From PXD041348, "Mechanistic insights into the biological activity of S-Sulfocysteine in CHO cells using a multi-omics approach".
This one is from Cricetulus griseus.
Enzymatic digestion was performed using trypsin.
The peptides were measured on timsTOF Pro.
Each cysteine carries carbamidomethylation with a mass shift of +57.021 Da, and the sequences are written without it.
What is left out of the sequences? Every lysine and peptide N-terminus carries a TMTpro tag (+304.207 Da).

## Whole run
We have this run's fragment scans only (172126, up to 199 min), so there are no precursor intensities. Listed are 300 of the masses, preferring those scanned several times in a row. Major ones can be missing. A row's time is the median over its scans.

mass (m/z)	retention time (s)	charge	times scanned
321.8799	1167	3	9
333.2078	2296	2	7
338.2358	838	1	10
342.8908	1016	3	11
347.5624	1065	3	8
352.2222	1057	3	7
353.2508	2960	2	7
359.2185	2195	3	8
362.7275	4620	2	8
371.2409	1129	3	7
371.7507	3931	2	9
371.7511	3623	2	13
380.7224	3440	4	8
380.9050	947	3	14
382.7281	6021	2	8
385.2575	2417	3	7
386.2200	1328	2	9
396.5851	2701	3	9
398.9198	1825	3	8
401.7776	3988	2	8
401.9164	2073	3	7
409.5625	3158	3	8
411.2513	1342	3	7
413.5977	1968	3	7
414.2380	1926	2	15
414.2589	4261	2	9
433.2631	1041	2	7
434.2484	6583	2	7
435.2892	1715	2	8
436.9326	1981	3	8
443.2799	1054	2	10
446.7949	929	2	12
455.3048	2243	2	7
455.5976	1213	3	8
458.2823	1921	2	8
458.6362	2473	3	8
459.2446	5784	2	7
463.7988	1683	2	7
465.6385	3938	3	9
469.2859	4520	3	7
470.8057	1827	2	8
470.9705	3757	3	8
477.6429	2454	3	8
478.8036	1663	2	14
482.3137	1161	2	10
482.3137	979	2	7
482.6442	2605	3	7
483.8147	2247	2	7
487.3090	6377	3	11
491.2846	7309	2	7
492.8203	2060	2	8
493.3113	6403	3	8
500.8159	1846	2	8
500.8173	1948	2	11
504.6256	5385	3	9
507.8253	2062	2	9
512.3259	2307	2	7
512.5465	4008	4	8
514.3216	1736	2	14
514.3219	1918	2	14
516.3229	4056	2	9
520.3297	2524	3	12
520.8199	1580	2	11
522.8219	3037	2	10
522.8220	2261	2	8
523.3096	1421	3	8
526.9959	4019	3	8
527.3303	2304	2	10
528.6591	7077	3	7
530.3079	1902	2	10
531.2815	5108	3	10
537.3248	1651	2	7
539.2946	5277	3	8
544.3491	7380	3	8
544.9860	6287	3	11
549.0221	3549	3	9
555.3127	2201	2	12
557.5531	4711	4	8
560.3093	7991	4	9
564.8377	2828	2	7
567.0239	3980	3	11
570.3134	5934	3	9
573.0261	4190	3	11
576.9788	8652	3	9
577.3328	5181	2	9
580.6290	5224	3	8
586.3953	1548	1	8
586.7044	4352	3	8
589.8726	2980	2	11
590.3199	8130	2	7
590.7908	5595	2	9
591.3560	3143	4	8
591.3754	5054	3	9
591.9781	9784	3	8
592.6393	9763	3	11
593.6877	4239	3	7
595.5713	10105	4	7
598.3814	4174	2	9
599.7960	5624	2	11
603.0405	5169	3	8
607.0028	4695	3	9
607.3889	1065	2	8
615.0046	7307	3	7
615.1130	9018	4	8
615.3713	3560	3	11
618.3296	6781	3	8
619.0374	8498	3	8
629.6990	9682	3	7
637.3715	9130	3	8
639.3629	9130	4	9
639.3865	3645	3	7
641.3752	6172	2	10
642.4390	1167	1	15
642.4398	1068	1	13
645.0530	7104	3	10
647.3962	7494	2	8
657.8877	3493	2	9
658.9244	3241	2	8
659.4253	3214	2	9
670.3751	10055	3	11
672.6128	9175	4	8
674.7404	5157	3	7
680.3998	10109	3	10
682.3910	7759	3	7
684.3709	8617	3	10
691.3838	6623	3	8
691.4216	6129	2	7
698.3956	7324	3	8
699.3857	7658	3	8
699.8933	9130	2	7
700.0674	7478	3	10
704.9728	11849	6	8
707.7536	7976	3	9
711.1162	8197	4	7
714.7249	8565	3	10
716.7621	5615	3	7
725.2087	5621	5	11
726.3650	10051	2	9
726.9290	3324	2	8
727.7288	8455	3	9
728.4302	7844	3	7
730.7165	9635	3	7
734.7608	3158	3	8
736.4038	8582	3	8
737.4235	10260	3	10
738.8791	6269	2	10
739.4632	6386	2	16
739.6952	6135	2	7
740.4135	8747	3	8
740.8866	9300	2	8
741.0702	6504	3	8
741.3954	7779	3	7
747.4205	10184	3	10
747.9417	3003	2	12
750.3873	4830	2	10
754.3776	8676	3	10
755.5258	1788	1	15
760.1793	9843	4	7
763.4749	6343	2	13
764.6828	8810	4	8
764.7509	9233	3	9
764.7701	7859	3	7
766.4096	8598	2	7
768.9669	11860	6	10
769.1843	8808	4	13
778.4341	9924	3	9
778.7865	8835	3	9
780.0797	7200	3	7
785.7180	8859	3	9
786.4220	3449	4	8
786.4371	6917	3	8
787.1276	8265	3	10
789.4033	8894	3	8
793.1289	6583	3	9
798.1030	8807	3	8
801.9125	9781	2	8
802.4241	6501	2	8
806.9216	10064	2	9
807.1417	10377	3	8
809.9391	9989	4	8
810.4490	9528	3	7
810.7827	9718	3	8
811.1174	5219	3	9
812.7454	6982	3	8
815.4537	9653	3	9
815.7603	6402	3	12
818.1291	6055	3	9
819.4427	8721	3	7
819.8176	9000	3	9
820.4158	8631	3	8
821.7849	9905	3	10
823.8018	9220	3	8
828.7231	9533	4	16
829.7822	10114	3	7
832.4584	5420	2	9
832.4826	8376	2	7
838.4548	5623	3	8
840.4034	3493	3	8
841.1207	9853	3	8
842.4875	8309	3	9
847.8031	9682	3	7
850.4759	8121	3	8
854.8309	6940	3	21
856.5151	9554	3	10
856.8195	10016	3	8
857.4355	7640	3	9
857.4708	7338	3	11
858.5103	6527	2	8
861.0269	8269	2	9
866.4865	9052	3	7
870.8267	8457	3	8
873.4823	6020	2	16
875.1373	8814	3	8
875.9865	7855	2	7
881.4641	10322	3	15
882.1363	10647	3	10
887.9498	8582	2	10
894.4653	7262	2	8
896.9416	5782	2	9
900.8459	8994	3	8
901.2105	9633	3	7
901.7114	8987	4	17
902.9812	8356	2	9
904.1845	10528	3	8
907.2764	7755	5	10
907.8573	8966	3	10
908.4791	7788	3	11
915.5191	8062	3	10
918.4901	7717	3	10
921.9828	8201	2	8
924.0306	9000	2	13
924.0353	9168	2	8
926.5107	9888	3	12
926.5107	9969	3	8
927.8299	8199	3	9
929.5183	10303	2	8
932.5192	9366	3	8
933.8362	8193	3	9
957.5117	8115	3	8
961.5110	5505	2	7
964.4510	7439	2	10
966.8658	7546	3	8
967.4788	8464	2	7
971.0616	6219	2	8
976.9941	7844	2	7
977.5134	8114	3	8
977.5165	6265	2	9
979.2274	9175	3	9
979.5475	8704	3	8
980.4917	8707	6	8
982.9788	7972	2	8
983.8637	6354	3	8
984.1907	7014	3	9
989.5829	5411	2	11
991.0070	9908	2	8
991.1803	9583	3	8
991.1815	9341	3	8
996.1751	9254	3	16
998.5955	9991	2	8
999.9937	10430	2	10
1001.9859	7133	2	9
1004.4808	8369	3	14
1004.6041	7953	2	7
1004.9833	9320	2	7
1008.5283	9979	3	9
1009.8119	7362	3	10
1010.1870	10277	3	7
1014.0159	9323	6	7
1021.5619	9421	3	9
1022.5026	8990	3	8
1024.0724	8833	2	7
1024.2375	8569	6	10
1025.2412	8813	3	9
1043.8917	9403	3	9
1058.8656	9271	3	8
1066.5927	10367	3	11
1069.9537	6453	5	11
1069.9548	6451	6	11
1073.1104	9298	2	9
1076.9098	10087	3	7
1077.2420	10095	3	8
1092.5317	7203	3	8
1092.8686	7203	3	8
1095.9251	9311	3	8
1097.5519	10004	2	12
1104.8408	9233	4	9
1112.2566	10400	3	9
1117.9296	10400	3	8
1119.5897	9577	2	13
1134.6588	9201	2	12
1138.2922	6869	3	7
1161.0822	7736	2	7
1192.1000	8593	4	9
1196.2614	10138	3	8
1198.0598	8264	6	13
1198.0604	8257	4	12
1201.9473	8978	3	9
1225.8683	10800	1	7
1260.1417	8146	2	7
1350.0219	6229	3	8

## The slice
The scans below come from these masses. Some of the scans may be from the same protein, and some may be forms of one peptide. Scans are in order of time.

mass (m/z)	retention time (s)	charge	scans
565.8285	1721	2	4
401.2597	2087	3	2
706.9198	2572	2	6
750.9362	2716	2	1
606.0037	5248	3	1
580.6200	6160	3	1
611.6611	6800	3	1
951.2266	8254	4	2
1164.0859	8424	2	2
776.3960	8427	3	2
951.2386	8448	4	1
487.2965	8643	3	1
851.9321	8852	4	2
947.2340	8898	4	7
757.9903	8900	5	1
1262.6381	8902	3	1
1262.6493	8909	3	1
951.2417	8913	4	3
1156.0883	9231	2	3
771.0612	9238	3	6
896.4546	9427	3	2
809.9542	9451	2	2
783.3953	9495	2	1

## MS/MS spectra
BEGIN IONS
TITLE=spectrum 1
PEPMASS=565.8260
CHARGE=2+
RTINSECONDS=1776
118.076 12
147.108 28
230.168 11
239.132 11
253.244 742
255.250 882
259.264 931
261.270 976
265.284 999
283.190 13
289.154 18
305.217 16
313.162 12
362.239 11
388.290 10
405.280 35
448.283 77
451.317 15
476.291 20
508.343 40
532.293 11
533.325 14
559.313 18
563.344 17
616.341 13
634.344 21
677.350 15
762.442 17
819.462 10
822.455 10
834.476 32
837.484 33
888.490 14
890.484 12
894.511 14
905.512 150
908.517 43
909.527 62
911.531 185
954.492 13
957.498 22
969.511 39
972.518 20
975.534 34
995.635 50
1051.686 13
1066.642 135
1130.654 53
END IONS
Ion assignments: none made
Sequence: no peptide assigned

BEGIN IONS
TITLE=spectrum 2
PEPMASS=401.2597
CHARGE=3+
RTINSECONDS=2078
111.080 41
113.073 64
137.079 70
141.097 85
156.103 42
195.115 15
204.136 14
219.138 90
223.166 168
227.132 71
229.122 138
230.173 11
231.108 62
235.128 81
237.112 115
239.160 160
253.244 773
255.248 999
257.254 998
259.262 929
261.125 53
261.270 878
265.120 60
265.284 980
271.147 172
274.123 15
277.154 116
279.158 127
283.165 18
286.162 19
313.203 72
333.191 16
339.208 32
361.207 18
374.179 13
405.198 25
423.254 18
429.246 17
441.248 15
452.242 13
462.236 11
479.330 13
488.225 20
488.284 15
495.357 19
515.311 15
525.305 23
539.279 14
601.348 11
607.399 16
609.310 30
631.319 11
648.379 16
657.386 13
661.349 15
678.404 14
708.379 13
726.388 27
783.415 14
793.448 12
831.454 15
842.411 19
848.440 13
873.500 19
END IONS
Ion assignments: none made
Sequence: no reliable match

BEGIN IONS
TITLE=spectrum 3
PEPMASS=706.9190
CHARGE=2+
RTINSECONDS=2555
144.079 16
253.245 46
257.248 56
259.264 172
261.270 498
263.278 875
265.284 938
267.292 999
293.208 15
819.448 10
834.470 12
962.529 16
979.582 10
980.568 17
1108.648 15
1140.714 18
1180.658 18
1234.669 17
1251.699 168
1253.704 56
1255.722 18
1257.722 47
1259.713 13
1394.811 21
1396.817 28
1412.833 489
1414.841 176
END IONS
Ion assignments: 1412.833 is precursor, 962.529 is b6, 979.582 is y6
Sequence: EATLDQK
Estimated probability: 90%
Source protein: Protein deacetylase HDAC6 (H671_xg20670, A0A061HX70)

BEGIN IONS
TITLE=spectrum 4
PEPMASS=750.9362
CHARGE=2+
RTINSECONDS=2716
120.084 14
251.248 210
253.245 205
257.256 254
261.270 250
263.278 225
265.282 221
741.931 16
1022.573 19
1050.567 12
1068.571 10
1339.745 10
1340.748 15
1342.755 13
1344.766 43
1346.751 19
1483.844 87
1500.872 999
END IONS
Ion assignments: 1500.872 is precursor, 1022.573 is y6-H2O, 741.931 is precursor-H2O++, 1050.567 is b6
Sequence: RQQEGFK
Estimated probability: 60%
Source protein: Non-POU domain-containing octamer-binding protein (Nono, A0A8C2L8F1), if the peptide is right

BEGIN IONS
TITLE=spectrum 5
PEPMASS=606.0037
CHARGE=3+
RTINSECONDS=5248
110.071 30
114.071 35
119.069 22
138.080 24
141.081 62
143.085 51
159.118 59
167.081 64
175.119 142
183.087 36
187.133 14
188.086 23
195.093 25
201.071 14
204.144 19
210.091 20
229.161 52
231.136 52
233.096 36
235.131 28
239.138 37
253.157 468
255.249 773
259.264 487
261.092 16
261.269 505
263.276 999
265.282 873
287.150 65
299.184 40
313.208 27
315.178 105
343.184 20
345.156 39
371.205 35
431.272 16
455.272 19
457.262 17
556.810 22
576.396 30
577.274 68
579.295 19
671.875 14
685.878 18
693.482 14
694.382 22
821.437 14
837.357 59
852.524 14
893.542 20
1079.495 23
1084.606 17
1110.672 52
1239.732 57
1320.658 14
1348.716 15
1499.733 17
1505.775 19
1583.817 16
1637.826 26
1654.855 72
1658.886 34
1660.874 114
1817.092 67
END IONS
Ion assignments: 175.119 is y1, 577.274 is y5, 837.357 is y7, 1239.732 is b5, 1110.672 is b4, 299.184 is y3-H2O, 345.156 is y6-NH3++, 1079.495 is y9, 685.878 is b6++, 821.437 is b9++
Sequence: KLEMEMEAAR
Estimated probability: 70%
Source protein: Non-POU domain-containing octamer-binding protein (Nono, A0A8C2L8F1), if the peptide is right

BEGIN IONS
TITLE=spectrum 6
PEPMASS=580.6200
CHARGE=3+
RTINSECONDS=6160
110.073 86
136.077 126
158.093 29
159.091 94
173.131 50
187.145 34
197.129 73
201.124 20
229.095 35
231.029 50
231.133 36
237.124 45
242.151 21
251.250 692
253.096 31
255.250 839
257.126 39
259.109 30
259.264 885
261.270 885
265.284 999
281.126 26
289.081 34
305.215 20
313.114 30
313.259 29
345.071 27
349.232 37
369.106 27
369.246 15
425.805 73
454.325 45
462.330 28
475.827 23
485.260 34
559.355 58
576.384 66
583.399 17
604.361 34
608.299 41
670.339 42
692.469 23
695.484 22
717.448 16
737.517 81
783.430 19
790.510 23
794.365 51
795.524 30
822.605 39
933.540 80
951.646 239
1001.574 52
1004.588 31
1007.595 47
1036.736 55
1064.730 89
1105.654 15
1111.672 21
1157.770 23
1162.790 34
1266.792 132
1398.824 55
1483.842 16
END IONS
Ion assignments: 136.077 is Imm-Y, 159.091 is Imm-W, 110.073 is Imm-H, 794.365 is b5, 670.339 is y5, 608.299 is b3, 158.093 is y1-NH3, 305.215 is cleaved tag, 783.430 is y6
Sequence: MGDADYLTAWHR
Estimated probability: 90%
Source protein: Protein deacetylase HDAC6 (H671_xg20670, A0A061HX70)

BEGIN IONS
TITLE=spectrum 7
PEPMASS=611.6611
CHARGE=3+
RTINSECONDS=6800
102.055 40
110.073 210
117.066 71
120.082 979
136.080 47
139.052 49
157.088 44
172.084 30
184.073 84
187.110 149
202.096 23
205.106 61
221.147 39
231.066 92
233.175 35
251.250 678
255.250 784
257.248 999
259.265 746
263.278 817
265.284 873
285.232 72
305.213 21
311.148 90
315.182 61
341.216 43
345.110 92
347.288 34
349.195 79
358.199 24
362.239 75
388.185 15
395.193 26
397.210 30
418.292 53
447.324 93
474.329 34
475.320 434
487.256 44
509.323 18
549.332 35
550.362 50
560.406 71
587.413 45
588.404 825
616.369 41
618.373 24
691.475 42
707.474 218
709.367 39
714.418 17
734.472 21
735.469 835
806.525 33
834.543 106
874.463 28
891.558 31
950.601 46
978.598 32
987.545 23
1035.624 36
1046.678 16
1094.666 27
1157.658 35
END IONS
Ion assignments: 110.073 is Imm-H, 418.292 is b1, 616.369 is y6, 102.055 is Imm-E, 709.367 is b3, 549.332 is b2, 874.463 is y8, 987.545 is y9, 305.213 is cleaved tag
Sequence: IMCHLEEVGLTAR
Estimated probability: 35%
Source protein: Protein deacetylase HDAC6 (H671_xg20670, A0A061HX70), if the peptide is right

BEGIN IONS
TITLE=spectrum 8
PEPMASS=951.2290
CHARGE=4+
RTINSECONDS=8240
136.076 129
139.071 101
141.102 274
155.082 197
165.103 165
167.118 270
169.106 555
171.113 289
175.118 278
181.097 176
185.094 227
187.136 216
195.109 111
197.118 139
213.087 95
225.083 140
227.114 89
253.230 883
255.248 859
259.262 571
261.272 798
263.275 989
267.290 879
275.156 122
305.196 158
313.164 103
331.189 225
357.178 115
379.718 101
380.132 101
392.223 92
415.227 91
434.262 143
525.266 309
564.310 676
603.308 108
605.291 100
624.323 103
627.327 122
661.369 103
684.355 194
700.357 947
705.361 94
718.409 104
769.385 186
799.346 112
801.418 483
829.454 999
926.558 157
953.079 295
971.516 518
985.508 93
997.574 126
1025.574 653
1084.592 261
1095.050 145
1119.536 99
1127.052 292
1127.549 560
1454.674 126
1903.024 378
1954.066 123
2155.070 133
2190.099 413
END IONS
Ion assignments: 829.454 is b6, 700.357 is y6, 564.310 is b3, 1025.574 is b8, 1127.549 is y22++ M+1, 971.516 is y9, 801.418 is y7, 525.266 is int PTGTPA, 1127.052 is y22++, 175.118 is y1, 1084.592 is y10, 1095.050 is y22-CH4SO++, 997.574 is a8, 357.178 is int PTGT, 603.308 is y5, 661.369 is b4, 380.132 is int TMM[Oxidation]
Sequence: GAMPPAPVPTGTPAPPGPATMM[Oxidation]PDGTLGLTPPTTER
Estimated probability: 50%
Also possible: GAMPPAPVPTGTPAPPGPATM[Oxidation]MPDGTLGLTPPTTER, probability 40%
Too few site-determining ions to place the modification firmly.
Source protein: Non-POU domain-containing octamer-binding protein (Nono, A0A8C2L8F1)

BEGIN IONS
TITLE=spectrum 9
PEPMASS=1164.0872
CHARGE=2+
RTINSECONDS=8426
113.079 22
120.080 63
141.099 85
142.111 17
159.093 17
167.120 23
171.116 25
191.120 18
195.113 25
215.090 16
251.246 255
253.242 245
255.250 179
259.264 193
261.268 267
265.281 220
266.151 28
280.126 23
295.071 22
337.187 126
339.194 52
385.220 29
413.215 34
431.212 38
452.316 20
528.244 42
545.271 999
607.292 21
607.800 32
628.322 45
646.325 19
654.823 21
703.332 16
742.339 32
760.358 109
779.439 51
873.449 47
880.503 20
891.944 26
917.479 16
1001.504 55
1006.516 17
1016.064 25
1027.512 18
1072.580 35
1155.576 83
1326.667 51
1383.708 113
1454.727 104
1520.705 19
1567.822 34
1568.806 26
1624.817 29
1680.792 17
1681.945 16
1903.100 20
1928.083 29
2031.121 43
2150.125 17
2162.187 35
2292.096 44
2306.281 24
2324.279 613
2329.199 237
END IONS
Ion assignments: 545.271 is y5, 1383.708 is b11, 760.358 is y8, 1454.727 is b12, 1155.576 is precursor-NH3++, 120.080 is Imm-F, 1001.504 is y11, 779.439 is b5, 1326.667 is b10, 873.449 is y9, 528.244 is y5-NH3, 413.215 is int PPAF, 1567.822 is b13, 742.339 is y8-H2O, 1624.817 is b14, 266.151 is int PPA, 280.126 is y2, 646.325 is y6, 1027.512 is b7, 703.332 is y7
Sequence: FGQAATM[Oxidation]EGIGAIGGTPPAFN
Estimated probability: 99%
Source protein: Non-POU domain-containing octamer-binding protein (Nono, A0A8C2L8F1)

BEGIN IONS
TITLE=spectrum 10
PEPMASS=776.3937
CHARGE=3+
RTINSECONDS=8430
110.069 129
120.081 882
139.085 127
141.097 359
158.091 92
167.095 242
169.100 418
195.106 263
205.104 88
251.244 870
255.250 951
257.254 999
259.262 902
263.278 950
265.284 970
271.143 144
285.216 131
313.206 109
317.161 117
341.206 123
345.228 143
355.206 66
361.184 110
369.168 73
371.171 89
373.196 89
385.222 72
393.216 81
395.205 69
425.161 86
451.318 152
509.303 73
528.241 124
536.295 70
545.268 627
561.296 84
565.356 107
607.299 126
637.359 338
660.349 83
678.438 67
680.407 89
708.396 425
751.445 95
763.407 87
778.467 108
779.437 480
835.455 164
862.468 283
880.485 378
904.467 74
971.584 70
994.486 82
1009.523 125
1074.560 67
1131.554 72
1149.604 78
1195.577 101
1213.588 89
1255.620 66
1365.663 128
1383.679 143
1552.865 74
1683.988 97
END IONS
Same neutral mass as scan 9, at another charge and at about the same time. Shared peaks include scan 9's b5, b11 and y5.
Ion assignments: 120.081 is Imm-F, 545.268 is y5, 779.437 is b5, 708.396 is b4, 880.485 is b6, 637.359 is b3, 862.468 is b6-H2O, 1383.679 is b11, 1365.663 is b11-H2O, 1009.523 is b7-H2O, 528.241 is y5-NH3, 1195.577 is b9-H2O, 1213.588 is b9, 680.407 is a4, 509.303 is b2
Sequence: FGQAATM[Oxidation]EGIGAIGGTPPAFN
Estimated probability: 90%
Source protein: Non-POU domain-containing octamer-binding protein (Nono, A0A8C2L8F1)

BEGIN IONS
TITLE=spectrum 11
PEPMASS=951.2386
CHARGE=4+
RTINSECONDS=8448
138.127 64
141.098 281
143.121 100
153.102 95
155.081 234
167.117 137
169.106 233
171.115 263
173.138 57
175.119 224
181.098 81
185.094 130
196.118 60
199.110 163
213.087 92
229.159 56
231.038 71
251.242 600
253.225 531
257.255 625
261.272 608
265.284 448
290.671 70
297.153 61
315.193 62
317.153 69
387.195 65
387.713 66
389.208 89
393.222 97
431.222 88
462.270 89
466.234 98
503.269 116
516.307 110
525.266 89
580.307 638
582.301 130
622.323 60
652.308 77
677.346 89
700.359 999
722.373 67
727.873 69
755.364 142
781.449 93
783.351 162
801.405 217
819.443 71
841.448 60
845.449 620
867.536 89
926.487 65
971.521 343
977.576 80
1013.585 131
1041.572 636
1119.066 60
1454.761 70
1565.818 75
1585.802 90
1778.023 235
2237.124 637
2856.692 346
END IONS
Ion assignments: 700.359 is y6, 580.307 is b3, 2237.124 is y22, 1041.572 is b8, 845.449 is b6, 971.521 is y9, 175.119 is y1, 801.405 is y7, 516.307 is b3-CH4SO, 781.449 is b6-CH4SO, 1585.802 is y15, 462.270 is int PPAPV, 525.266 is int PTGTPA, 977.576 is b8-CH4SO, 1565.818 is b14, 1454.761 is y14, 727.873 is y14++, 387.195 is y3-H2O, 1119.066 is y22++
Sequence: GAM[Oxidation]PPAPVPTGTPAPPGPATMMPDGTLGLTPPTTER
Estimated probability: 90%
Source protein: Non-POU domain-containing octamer-binding protein (Nono, A0A8C2L8F1)

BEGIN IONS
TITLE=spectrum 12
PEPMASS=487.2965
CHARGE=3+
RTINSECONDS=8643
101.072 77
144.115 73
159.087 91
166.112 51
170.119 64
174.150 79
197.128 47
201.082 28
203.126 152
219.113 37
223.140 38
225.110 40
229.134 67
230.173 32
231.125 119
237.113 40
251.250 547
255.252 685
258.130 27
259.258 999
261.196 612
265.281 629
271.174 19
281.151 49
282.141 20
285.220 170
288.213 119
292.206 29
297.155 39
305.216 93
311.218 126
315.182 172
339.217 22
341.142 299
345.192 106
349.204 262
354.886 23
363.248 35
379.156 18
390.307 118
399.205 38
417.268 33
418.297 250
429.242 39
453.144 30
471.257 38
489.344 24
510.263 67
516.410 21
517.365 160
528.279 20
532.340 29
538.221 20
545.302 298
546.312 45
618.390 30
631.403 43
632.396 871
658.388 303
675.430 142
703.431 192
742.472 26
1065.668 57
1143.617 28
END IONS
Ion assignments: 632.396 is b3, 658.388 is y6, 545.302 is y5, 418.297 is b1, 703.431 is b4, 517.365 is b2, 675.430 is a4, 390.307 is a1, 305.216 is cleaved tag, 471.257 is y4-NH3, 528.279 is y5-NH3, 271.174 is y2-NH3
Sequence: LVDAVLGAEIR
Estimated probability: 99%
Source protein: Protein deacetylase HDAC6 (H671_xg20670, A0A061HX70)

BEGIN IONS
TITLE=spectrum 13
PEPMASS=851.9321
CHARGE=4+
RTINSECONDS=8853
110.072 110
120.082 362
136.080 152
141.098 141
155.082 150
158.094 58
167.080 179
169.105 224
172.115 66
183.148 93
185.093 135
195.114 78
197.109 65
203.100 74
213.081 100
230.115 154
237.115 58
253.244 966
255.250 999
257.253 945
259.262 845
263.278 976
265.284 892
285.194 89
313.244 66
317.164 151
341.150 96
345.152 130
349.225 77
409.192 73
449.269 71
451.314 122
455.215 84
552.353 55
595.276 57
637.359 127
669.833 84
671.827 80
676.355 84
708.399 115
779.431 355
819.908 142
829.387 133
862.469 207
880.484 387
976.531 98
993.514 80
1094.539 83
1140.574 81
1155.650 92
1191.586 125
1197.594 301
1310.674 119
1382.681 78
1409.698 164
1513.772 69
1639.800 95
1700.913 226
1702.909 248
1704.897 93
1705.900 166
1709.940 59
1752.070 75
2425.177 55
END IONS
Compared with scan 10, this peptide measures about 1077.54 Da heavier. Recurring here: that scan's b3, b4, b5 and b6.
Ion assignments: 880.484 is b6, 120.082 is Imm-F, 779.431 is b5, 1197.594 is b9, 862.469 is b6-H2O, 230.115 is y2, 819.908 is y16++, 637.359 is b3, 1310.674 is b10, 708.399 is b4, 1094.539 is y11-H2O, 1140.574 is b8, 993.514 is b7-H2O
Sequence: FGQAATMEGIGAIGGTPPAFNRPAPGADFAPN
Estimated probability: 90%
Source protein: Non-POU domain-containing octamer-binding protein (Nono, A0A8C2L8F1)

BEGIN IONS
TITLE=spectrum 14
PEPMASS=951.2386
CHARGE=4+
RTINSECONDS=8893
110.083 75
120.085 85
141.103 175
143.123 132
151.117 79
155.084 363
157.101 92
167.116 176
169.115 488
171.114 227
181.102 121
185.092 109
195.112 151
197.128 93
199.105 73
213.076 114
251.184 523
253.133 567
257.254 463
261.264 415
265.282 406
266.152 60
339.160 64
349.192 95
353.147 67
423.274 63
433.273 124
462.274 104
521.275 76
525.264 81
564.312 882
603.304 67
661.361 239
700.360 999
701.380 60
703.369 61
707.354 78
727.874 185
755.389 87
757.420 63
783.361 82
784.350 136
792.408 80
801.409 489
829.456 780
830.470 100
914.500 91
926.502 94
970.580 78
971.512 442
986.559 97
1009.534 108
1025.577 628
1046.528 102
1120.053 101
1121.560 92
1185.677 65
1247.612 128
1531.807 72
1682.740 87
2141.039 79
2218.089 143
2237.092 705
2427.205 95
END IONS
Ion assignments: 700.360 is y6, 564.312 is b3, 829.456 is b6, 1025.577 is b8, 801.409 is y7, 971.512 is y9, 661.361 is b4, 727.874 is y14++, 433.273 is b2, 2427.205 is b23-H2O, 926.502 is b7, 914.500 is y8, 525.264 is int PTGTPA, 1531.807 is b14-H2O, 603.304 is y5
Sequence: GAMPPAPVPTGTPAPPGPATMM[Oxidation]PDGTLGLTPPTTER
Estimated probability: 50%
Also possible: GAMPPAPVPTGTPAPPGPATM[Oxidation]MPDGTLGLTPPTTER, probability 40%
Too few site-determining ions to place the modification firmly.
Source protein: Non-POU domain-containing octamer-binding protein (Nono, A0A8C2L8F1)

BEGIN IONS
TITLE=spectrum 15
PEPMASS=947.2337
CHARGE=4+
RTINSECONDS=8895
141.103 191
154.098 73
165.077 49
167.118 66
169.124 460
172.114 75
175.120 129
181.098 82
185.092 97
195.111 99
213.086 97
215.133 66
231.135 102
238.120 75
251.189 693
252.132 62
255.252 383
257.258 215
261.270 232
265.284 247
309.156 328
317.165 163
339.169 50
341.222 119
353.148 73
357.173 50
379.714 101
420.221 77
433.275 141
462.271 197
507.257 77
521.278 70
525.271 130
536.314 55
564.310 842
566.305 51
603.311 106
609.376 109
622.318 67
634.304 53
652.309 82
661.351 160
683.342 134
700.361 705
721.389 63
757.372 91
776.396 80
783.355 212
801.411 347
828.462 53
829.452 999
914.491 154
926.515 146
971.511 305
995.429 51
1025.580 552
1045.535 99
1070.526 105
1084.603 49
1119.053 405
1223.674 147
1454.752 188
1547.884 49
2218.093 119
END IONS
Relative to scan 11, the neutral mass is about 16.02 Da lighter. The peaks in common include that scan's y1, y6, y7, y9, y14 and y22++.
Ion assignments: 829.452 is b6, 564.310 is b3, 700.361 is y6, 1025.580 is b8, 1119.053 is y22++, 801.411 is y7, 971.511 is y9, 462.271 is int PPAPV, 1454.752 is y14, 914.491 is y8, 1223.674 is b10, 926.515 is b7, 433.275 is b2, 683.342 is y6-NH3, 525.271 is int PTGTPA, 175.120 is y1, 603.311 is y5, 1070.526 is y21++, 195.111 is int PP, 213.086 is int PD, 185.092 is int PD-CO, 167.118 is int PP-CO, 536.314 is a3, 1084.603 is y10
Sequence: GAMPPAPVPTGTPAPPGPATMMPDGTLGLTPPTTER
Estimated probability: 90%
Source protein: Non-POU domain-containing octamer-binding protein (Nono, A0A8C2L8F1)

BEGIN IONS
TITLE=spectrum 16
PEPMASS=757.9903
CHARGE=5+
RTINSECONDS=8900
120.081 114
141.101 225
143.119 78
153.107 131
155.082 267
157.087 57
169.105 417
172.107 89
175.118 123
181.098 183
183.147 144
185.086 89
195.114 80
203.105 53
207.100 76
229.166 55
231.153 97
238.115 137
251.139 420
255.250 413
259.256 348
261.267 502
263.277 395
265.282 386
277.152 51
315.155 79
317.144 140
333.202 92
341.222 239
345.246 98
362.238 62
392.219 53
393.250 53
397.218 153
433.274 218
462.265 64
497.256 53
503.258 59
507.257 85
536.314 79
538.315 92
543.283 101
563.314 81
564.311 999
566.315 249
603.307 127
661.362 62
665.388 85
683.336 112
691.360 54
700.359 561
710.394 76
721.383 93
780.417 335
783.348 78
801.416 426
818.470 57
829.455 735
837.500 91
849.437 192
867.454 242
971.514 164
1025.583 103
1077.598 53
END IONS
Same neutral mass as scan 15, in a different charge state and at about the same time. Shared peaks include scan 15's b3, b6, b8, y1, y5, y6, y7 and y9.
Ion assignments: 564.311 is b3, 829.455 is b6, 700.359 is y6, 801.416 is y7, 433.274 is b2, 971.514 is y9, 603.307 is y5, 175.118 is y1, 683.336 is y6-NH3, 1025.583 is b8, 563.314 is int PAPVPT, 536.314 is a3, 362.238 is b1, 661.362 is b4, 203.105 is y3++
Sequence: GAMPPAPVPTGTPAPPGPATMMPDGTLGLTPPTTER
Estimated probability: 90%
Source protein: Non-POU domain-containing octamer-binding protein (Nono, A0A8C2L8F1)

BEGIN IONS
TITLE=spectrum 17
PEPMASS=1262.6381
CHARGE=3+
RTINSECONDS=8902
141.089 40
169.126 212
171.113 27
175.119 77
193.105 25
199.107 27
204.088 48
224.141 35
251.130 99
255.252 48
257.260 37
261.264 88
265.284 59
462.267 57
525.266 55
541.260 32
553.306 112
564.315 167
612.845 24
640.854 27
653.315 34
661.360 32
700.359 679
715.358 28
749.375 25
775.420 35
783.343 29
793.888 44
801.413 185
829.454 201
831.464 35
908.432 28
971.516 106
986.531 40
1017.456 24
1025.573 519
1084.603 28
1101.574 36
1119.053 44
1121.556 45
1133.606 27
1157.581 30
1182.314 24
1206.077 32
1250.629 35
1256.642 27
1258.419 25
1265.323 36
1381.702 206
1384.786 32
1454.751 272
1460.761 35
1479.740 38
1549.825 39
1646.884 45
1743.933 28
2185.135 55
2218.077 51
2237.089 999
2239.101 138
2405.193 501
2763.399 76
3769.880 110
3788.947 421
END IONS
The same neutral mass as scan 15, in a different charge state and at about the same time. Recurring here: scan 15's b8, y1, y6, y7, y9, y10, y14 and y22++.
Ion assignments: 2237.089 is y22, 700.359 is y6, 1025.573 is b8, 2405.193 is y24, 1454.751 is y14, 829.454 is b6, 801.413 is y7, 564.315 is b3, 971.516 is y9, 175.119 is y1, 462.267 is int PPAPV, 525.266 is int PTGTPA, 1646.884 is b15, 1119.053 is y22++, 1549.825 is b14, 1460.761 is b13-H2O, 541.260 is int PDGTLG, 661.360 is b4, 1743.933 is b16, 1084.603 is y10, 171.113 is int LG, 1256.642 is precursor-H2O+++, 199.107 is int PT, 612.845 is y12-H2O++
Sequence: GAMPPAPVPTGTPAPPGPATMMPDGTLGLTPPTTER
Estimated probability: 90%
Source protein: Non-POU domain-containing octamer-binding protein (Nono, A0A8C2L8F1)

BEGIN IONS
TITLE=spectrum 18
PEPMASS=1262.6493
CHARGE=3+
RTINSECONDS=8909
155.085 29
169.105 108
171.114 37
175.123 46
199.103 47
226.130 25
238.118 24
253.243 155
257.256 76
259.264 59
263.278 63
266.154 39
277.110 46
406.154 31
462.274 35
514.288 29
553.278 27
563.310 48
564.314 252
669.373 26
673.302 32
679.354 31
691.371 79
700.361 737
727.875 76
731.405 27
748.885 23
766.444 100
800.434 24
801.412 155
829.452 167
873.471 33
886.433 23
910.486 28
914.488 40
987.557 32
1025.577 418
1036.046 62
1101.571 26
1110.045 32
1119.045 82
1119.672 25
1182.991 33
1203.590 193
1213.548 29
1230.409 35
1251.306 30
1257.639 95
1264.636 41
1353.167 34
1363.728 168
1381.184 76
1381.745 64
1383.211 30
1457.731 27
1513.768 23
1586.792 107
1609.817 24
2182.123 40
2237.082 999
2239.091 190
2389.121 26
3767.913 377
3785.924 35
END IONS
The same neutral mass as scan 16, in a different charge state and at about the same time. Shared peaks include scan 16's b3, b6, b8, y6 and y7.
Ion assignments: 2237.082 is y22, 700.361 is y6, 1025.577 is b8, 564.314 is b3, 1363.728 is b12-H2O, 829.452 is b6, 801.412 is y7, 1119.045 is y22++, 727.875 is y14++, 1381.184 is y28++, 1381.745 is b12, 914.488 is y8, 171.114 is int LG, 3785.924 is precursor, 462.274 is int PPAPV, 1110.045 is y22-H2O++, 679.354 is y13++
Sequence: GAMPPAPVPTGTPAPPGPATMMPDGTLGLTPPTTER
Estimated probability: 90%
Source protein: Non-POU domain-containing octamer-binding protein (Nono, A0A8C2L8F1)

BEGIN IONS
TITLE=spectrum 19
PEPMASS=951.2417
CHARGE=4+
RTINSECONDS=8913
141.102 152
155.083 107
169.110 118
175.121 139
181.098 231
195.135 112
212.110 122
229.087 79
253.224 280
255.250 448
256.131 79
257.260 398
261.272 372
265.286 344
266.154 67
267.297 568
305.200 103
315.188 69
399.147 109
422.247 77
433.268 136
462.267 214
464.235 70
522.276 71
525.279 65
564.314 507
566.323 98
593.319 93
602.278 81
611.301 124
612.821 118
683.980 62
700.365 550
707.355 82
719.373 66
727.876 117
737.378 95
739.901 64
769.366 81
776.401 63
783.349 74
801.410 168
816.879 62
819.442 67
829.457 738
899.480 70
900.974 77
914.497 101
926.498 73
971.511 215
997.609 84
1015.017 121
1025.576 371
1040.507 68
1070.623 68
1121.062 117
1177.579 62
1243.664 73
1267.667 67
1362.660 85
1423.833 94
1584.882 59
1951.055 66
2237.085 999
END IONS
Ion assignments: 829.457 is b6, 700.365 is y6, 564.314 is b3, 1025.576 is b8, 971.511 is y9, 801.410 is y7, 175.121 is y1, 433.268 is b2, 612.821 is y12-H2O++, 727.876 is y14++, 914.497 is y8, 593.319 is y11++, 256.131 is int PTG, 926.498 is b7, 1951.055 is b19-H2O, 719.373 is y14-NH3++
Sequence: GAMPPAPVPTGTPAPPGPATMM[Oxidation]PDGTLGLTPPTTER
Estimated probability: 45%
Also possible: GAMPPAPVPTGTPAPPGPATM[Oxidation]MPDGTLGLTPPTTER, probability 40%
Too few site-determining ions to place the modification firmly.
Source protein: Non-POU domain-containing octamer-binding protein (Nono, A0A8C2L8F1)

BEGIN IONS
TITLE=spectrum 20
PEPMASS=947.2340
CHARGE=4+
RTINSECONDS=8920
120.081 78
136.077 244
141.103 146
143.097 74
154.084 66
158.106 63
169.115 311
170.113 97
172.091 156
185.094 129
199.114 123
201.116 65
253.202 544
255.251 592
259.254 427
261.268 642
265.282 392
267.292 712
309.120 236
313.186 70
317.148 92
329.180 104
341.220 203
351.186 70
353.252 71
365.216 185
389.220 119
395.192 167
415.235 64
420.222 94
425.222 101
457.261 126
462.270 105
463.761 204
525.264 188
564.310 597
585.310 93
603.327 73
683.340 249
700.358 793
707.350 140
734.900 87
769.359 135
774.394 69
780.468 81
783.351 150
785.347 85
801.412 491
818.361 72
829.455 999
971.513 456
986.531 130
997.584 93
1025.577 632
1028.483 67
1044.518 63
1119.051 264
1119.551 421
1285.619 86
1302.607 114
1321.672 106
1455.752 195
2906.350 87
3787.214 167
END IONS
Same precursor as scan 15 and at about the same time. The peaks in common include scan 15's b3, b6, b8, y6, y7, y9 and y22++.
Ion assignments: 829.455 is b6, 700.358 is y6, 1025.577 is b8, 564.310 is b3, 801.412 is y7, 971.513 is y9, 1119.551 is y22++ M+1, 1119.051 is y22++, 683.340 is y6-NH3, 525.264 is int PTGTPA, 365.216 is int PAPV, 462.270 is int PPAPV, 329.180 is int GTLG, 420.222 is int PAPPG, 997.584 is a8
Sequence: GAMPPAPVPTGTPAPPGPATMMPDGTLGLTPPTTER
Estimated probability: 60%
Source protein: Non-POU domain-containing octamer-binding protein (Nono, A0A8C2L8F1), if the peptide is right

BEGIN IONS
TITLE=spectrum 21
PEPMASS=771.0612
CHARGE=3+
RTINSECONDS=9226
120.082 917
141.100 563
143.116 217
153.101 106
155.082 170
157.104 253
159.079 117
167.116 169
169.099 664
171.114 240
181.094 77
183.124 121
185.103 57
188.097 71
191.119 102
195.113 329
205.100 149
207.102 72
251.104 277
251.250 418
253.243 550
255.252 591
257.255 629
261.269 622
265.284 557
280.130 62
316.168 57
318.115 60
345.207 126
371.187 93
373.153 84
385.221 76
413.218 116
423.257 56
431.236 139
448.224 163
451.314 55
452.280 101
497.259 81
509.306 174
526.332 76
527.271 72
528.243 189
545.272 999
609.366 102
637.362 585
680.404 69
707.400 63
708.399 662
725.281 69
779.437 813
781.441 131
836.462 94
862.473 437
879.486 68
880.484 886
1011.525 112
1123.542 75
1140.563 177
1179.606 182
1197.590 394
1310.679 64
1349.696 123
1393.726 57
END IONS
Against scan 10, this peptide measures about 16.00 Da lighter. The peaks in common include that scan's b2, b3, b4, b5, b6 and y5. Shifted by that mass: that scan's b9 to 1197.590.
Ion assignments: 545.272 is y5, 120.082 is Imm-F, 880.484 is b6, 779.437 is b5, 169.099 is int PA, 708.399 is b4, 637.362 is b3, 862.473 is b6-H2O, 1197.590 is b9, 195.113 is int PP, 171.114 is int GI, 528.243 is y5-NH3, 1140.563 is b8, 509.306 is b2, 167.116 is int PP-CO, 448.224 is y4, 1349.696 is b11-H2O, 413.218 is int PPAF, 1011.525 is b7, 609.366 is a3, 452.280 is b1, 1123.542 is b8-NH3, 680.404 is a4, 1310.679 is b10, 280.130 is y2, 316.168 is int PAF
Sequence: FGQAATMEGIGAIGGTPPAFN
Estimated probability: 99%
Source protein: Non-POU domain-containing octamer-binding protein (Nono, A0A8C2L8F1)

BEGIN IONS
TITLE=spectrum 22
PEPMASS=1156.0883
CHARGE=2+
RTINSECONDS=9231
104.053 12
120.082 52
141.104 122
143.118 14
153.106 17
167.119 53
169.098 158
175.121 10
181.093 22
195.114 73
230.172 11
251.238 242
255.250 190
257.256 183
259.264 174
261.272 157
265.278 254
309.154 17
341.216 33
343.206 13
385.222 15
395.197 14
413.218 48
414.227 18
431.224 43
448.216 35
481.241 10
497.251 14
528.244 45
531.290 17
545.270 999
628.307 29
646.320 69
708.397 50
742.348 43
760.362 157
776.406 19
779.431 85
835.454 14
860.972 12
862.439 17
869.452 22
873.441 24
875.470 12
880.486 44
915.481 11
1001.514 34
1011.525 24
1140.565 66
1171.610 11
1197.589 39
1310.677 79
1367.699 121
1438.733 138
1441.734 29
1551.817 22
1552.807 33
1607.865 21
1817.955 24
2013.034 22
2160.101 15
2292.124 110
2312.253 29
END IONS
The same neutral mass as scan 21, in a different charge state and at about the same time. Recurring here: scan 21's b5, b6, b7, b8, b9, b10, y4 and y5.
Ion assignments: 545.270 is y5, 169.098 is int PA, 760.362 is y8, 1438.733 is b12, 141.104 is int PA-CO, 1367.699 is b11, 779.431 is b5, 1310.677 is b10, 195.114 is int PP, 646.320 is y6, 1140.565 is b8, 167.119 is int PP-CO, 120.082 is Imm-F, 708.397 is b4, 413.218 is int PPAF, 528.244 is y5-NH3, 880.486 is b6, 742.348 is y8-H2O, 1197.589 is b9, 448.216 is y4, 1001.514 is y11, 1552.807 is b13 M+1, 628.307 is y6-H2O, 1011.525 is b7, 873.441 is y9, 1551.817 is b13, 104.053 is Imm-M, 1171.610 is y13
Sequence: FGQAATMEGIGAIGGTPPAFN
Estimated probability: 99%
Source protein: Non-POU domain-containing octamer-binding protein (Nono, A0A8C2L8F1)

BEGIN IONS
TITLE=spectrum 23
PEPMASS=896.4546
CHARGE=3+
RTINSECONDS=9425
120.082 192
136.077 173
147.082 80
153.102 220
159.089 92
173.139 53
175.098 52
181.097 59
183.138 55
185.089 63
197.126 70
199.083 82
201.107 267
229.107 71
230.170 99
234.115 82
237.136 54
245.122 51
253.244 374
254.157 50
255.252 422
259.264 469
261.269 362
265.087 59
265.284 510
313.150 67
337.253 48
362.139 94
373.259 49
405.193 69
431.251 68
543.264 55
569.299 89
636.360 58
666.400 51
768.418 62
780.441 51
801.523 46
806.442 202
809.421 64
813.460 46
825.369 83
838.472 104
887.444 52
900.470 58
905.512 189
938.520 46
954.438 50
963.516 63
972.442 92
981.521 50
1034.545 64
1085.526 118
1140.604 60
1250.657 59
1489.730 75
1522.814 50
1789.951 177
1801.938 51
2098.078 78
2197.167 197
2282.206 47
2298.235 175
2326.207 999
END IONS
Ion assignments: 2326.207 is b18, 2197.167 is b17, 120.082 is Imm-F, 1085.526 is b7, 362.139 is y3, 972.442 is b6, 825.369 is b5, 2098.078 is b16, 1489.730 is y13, 265.087 is y2, 954.438 is b6-H2O
Sequence: CSEGSFLLTTFPRPVTVEPMD
Estimated probability: 65%
Source protein: Non-POU domain-containing octamer-binding protein (Nono, A0A8C2L8F1), if the peptide is right

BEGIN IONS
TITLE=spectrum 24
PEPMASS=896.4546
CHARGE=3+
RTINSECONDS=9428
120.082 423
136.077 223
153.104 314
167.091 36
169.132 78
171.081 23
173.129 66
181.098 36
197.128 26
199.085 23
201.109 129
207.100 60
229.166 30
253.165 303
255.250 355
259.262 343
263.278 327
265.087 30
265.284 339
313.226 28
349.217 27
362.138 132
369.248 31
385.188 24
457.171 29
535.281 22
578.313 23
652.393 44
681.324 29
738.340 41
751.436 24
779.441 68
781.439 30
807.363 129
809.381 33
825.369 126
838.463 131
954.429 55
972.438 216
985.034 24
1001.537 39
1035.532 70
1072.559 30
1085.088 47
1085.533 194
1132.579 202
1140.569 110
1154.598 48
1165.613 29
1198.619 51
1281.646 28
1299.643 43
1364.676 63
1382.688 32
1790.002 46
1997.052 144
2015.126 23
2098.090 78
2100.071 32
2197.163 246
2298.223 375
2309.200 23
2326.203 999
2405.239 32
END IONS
Ion assignments: 2326.203 is b18, 120.082 is Imm-F, 2298.223 is a18, 2197.163 is b17, 972.438 is b6, 1085.533 is b7, 1997.052 is b15, 362.138 is y3, 807.363 is b5-H2O, 825.369 is b5, 1140.569 is y10, 169.132 is int PV-CO, 2098.090 is b16, 954.429 is b6-H2O, 1198.619 is b8, 1154.598 is b18-H2O++, 1299.643 is b9, 738.340 is b4, 1382.688 is b10-H2O, 2405.239 is b19-H2O, 265.087 is y2, 681.324 is b3, 1281.646 is b9-H2O, 197.128 is int PV, 2309.200 is b18-NH3
Sequence: CSEGSFLLTTFPRPVTVEPMD
Estimated probability: 99%
Source protein: Non-POU domain-containing octamer-binding protein (Nono, A0A8C2L8F1)

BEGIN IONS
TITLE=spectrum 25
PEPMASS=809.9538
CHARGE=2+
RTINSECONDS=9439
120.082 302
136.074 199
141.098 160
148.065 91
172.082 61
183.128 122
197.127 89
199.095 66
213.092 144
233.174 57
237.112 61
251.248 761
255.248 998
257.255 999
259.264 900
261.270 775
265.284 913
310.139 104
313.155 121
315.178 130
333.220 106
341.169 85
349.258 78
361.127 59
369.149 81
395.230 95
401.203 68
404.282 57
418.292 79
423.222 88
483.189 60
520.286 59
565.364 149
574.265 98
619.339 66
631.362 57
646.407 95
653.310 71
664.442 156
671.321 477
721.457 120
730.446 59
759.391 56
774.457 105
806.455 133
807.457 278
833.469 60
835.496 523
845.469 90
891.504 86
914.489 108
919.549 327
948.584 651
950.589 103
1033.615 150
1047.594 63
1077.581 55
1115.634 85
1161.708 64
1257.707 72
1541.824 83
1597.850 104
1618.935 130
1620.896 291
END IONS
Ion assignments: 948.584 is b6, 835.496 is b5, 671.321 is y6, 120.082 is Imm-F, 664.442 is b3, 565.364 is b2, 721.457 is b4, 310.139 is int PPD, 574.265 is y5, 423.222 is int LPPD, 418.292 is b1, 1257.707 is b9, 653.310 is y6-H2O
Sequence: LFVGNLPPDITE
Estimated probability: 99%
Source protein: Non-POU domain-containing octamer-binding protein (Nono, A0A8C2L8F1)

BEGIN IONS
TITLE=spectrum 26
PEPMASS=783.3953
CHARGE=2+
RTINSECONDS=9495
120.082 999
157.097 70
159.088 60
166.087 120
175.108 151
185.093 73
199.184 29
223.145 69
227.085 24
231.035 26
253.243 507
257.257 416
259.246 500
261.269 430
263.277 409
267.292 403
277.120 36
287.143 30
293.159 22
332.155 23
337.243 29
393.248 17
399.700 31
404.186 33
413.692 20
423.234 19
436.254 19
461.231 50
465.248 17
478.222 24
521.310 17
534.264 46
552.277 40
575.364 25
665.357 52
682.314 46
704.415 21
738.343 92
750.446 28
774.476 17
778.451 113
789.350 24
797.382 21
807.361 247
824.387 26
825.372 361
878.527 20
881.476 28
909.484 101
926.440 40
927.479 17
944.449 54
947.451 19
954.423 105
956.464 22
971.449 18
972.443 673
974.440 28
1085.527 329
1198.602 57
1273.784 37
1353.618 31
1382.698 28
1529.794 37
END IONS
Against scan 24, this peptide measures about 1121.57 Da lighter. The peaks in common include scan 24's b4, b5, b6, b7 and b8.
Ion assignments: 120.082 is Imm-F, 972.443 is b6, 825.372 is b5, 1085.527 is b7, 807.361 is b5-H2O, 166.087 is y1, 954.423 is b6-H2O, 738.343 is b4, 1198.602 is b8, 944.449 is a6, 534.264 is b2-H2O, 552.277 is b2, 1382.698 is b10-H2O, 797.382 is a5, 465.248 is b1
Sequence: CSEGSFLLTTF
Estimated probability: 99%
Source protein: Non-POU domain-containing octamer-binding protein (Nono, A0A8C2L8F1)

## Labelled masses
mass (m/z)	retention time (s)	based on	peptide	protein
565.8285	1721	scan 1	unlabelled	-
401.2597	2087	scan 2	unlabelled	-
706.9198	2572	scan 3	EATLDQK	Protein deacetylase HDAC6 (A0A061HX70)
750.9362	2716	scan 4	RQQEGFK (uncertain)	Nono, if the peptide is right
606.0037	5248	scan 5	KLEMEMEAAR (uncertain)	Nono, if the peptide is right
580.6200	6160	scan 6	MGDADYLTAWHR	Protein deacetylase HDAC6 (A0A061HX70)
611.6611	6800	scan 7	IMCHLEEVGLTAR (only a guess)	Protein deacetylase HDAC6 (A0A061HX70), if the peptide is right
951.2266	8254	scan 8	GAMPPAPVPTGTPAPPGPATMM[Oxidation]PDGTLGLTPPTTER (site uncertain)	Nono
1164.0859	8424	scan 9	FGQAATM[Oxidation]EGIGAIGGTPPAFN	Nono
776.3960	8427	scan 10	FGQAATM[Oxidation]EGIGAIGGTPPAFN	Nono
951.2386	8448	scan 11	GAM[Oxidation]PPAPVPTGTPAPPGPATMMPDGTLGLTPPTTER	Nono
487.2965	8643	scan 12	LVDAVLGAEIR	Protein deacetylase HDAC6 (A0A061HX70)
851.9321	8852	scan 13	FGQAATMEGIGAIGGTPPAFNRPAPGADFAPN	Nono
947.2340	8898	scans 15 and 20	GAMPPAPVPTGTPAPPGPATMMPDGTLGLTPPTTER	Nono
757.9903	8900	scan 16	GAMPPAPVPTGTPAPPGPATMMPDGTLGLTPPTTER	Nono
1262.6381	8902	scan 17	GAMPPAPVPTGTPAPPGPATMMPDGTLGLTPPTTER	Nono
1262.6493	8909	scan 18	GAMPPAPVPTGTPAPPGPATMMPDGTLGLTPPTTER	Nono
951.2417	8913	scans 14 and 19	GAMPPAPVPTGTPAPPGPATMM[Oxidation]PDGTLGLTPPTTER (site uncertain)	Nono
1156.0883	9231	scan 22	FGQAATMEGIGAIGGTPPAFN	Nono
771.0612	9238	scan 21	FGQAATMEGIGAIGGTPPAFN	Nono
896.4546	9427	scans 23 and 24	CSEGSFLLTTFPRPVTVEPMD	Nono
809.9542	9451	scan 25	LFVGNLPPDITE	Nono
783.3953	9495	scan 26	CSEGSFLLTTF	Nono

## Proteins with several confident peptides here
- Scans 3, 6 and 12: 3 peptides of Protein deacetylase HDAC6 (H671_xg20670, A0A061HX70). These scans cover residues 193-203, 606-617 and 795-801 of its 1252 residues. Scan 7 may belong here too.
- Scans 8, 9, 10, 11, 13, 14, 15, 16, 17, 18, 19, 21, 22, 24, 25 and 26: 6 peptides of Non-POU domain-containing octamer-binding protein (Nono, A0A8C2L8F1). These scans cover residues 77-88, 209-229 and 400-467 of its 472 residues. Scans 4, 5, 20 and 23 may belong here too.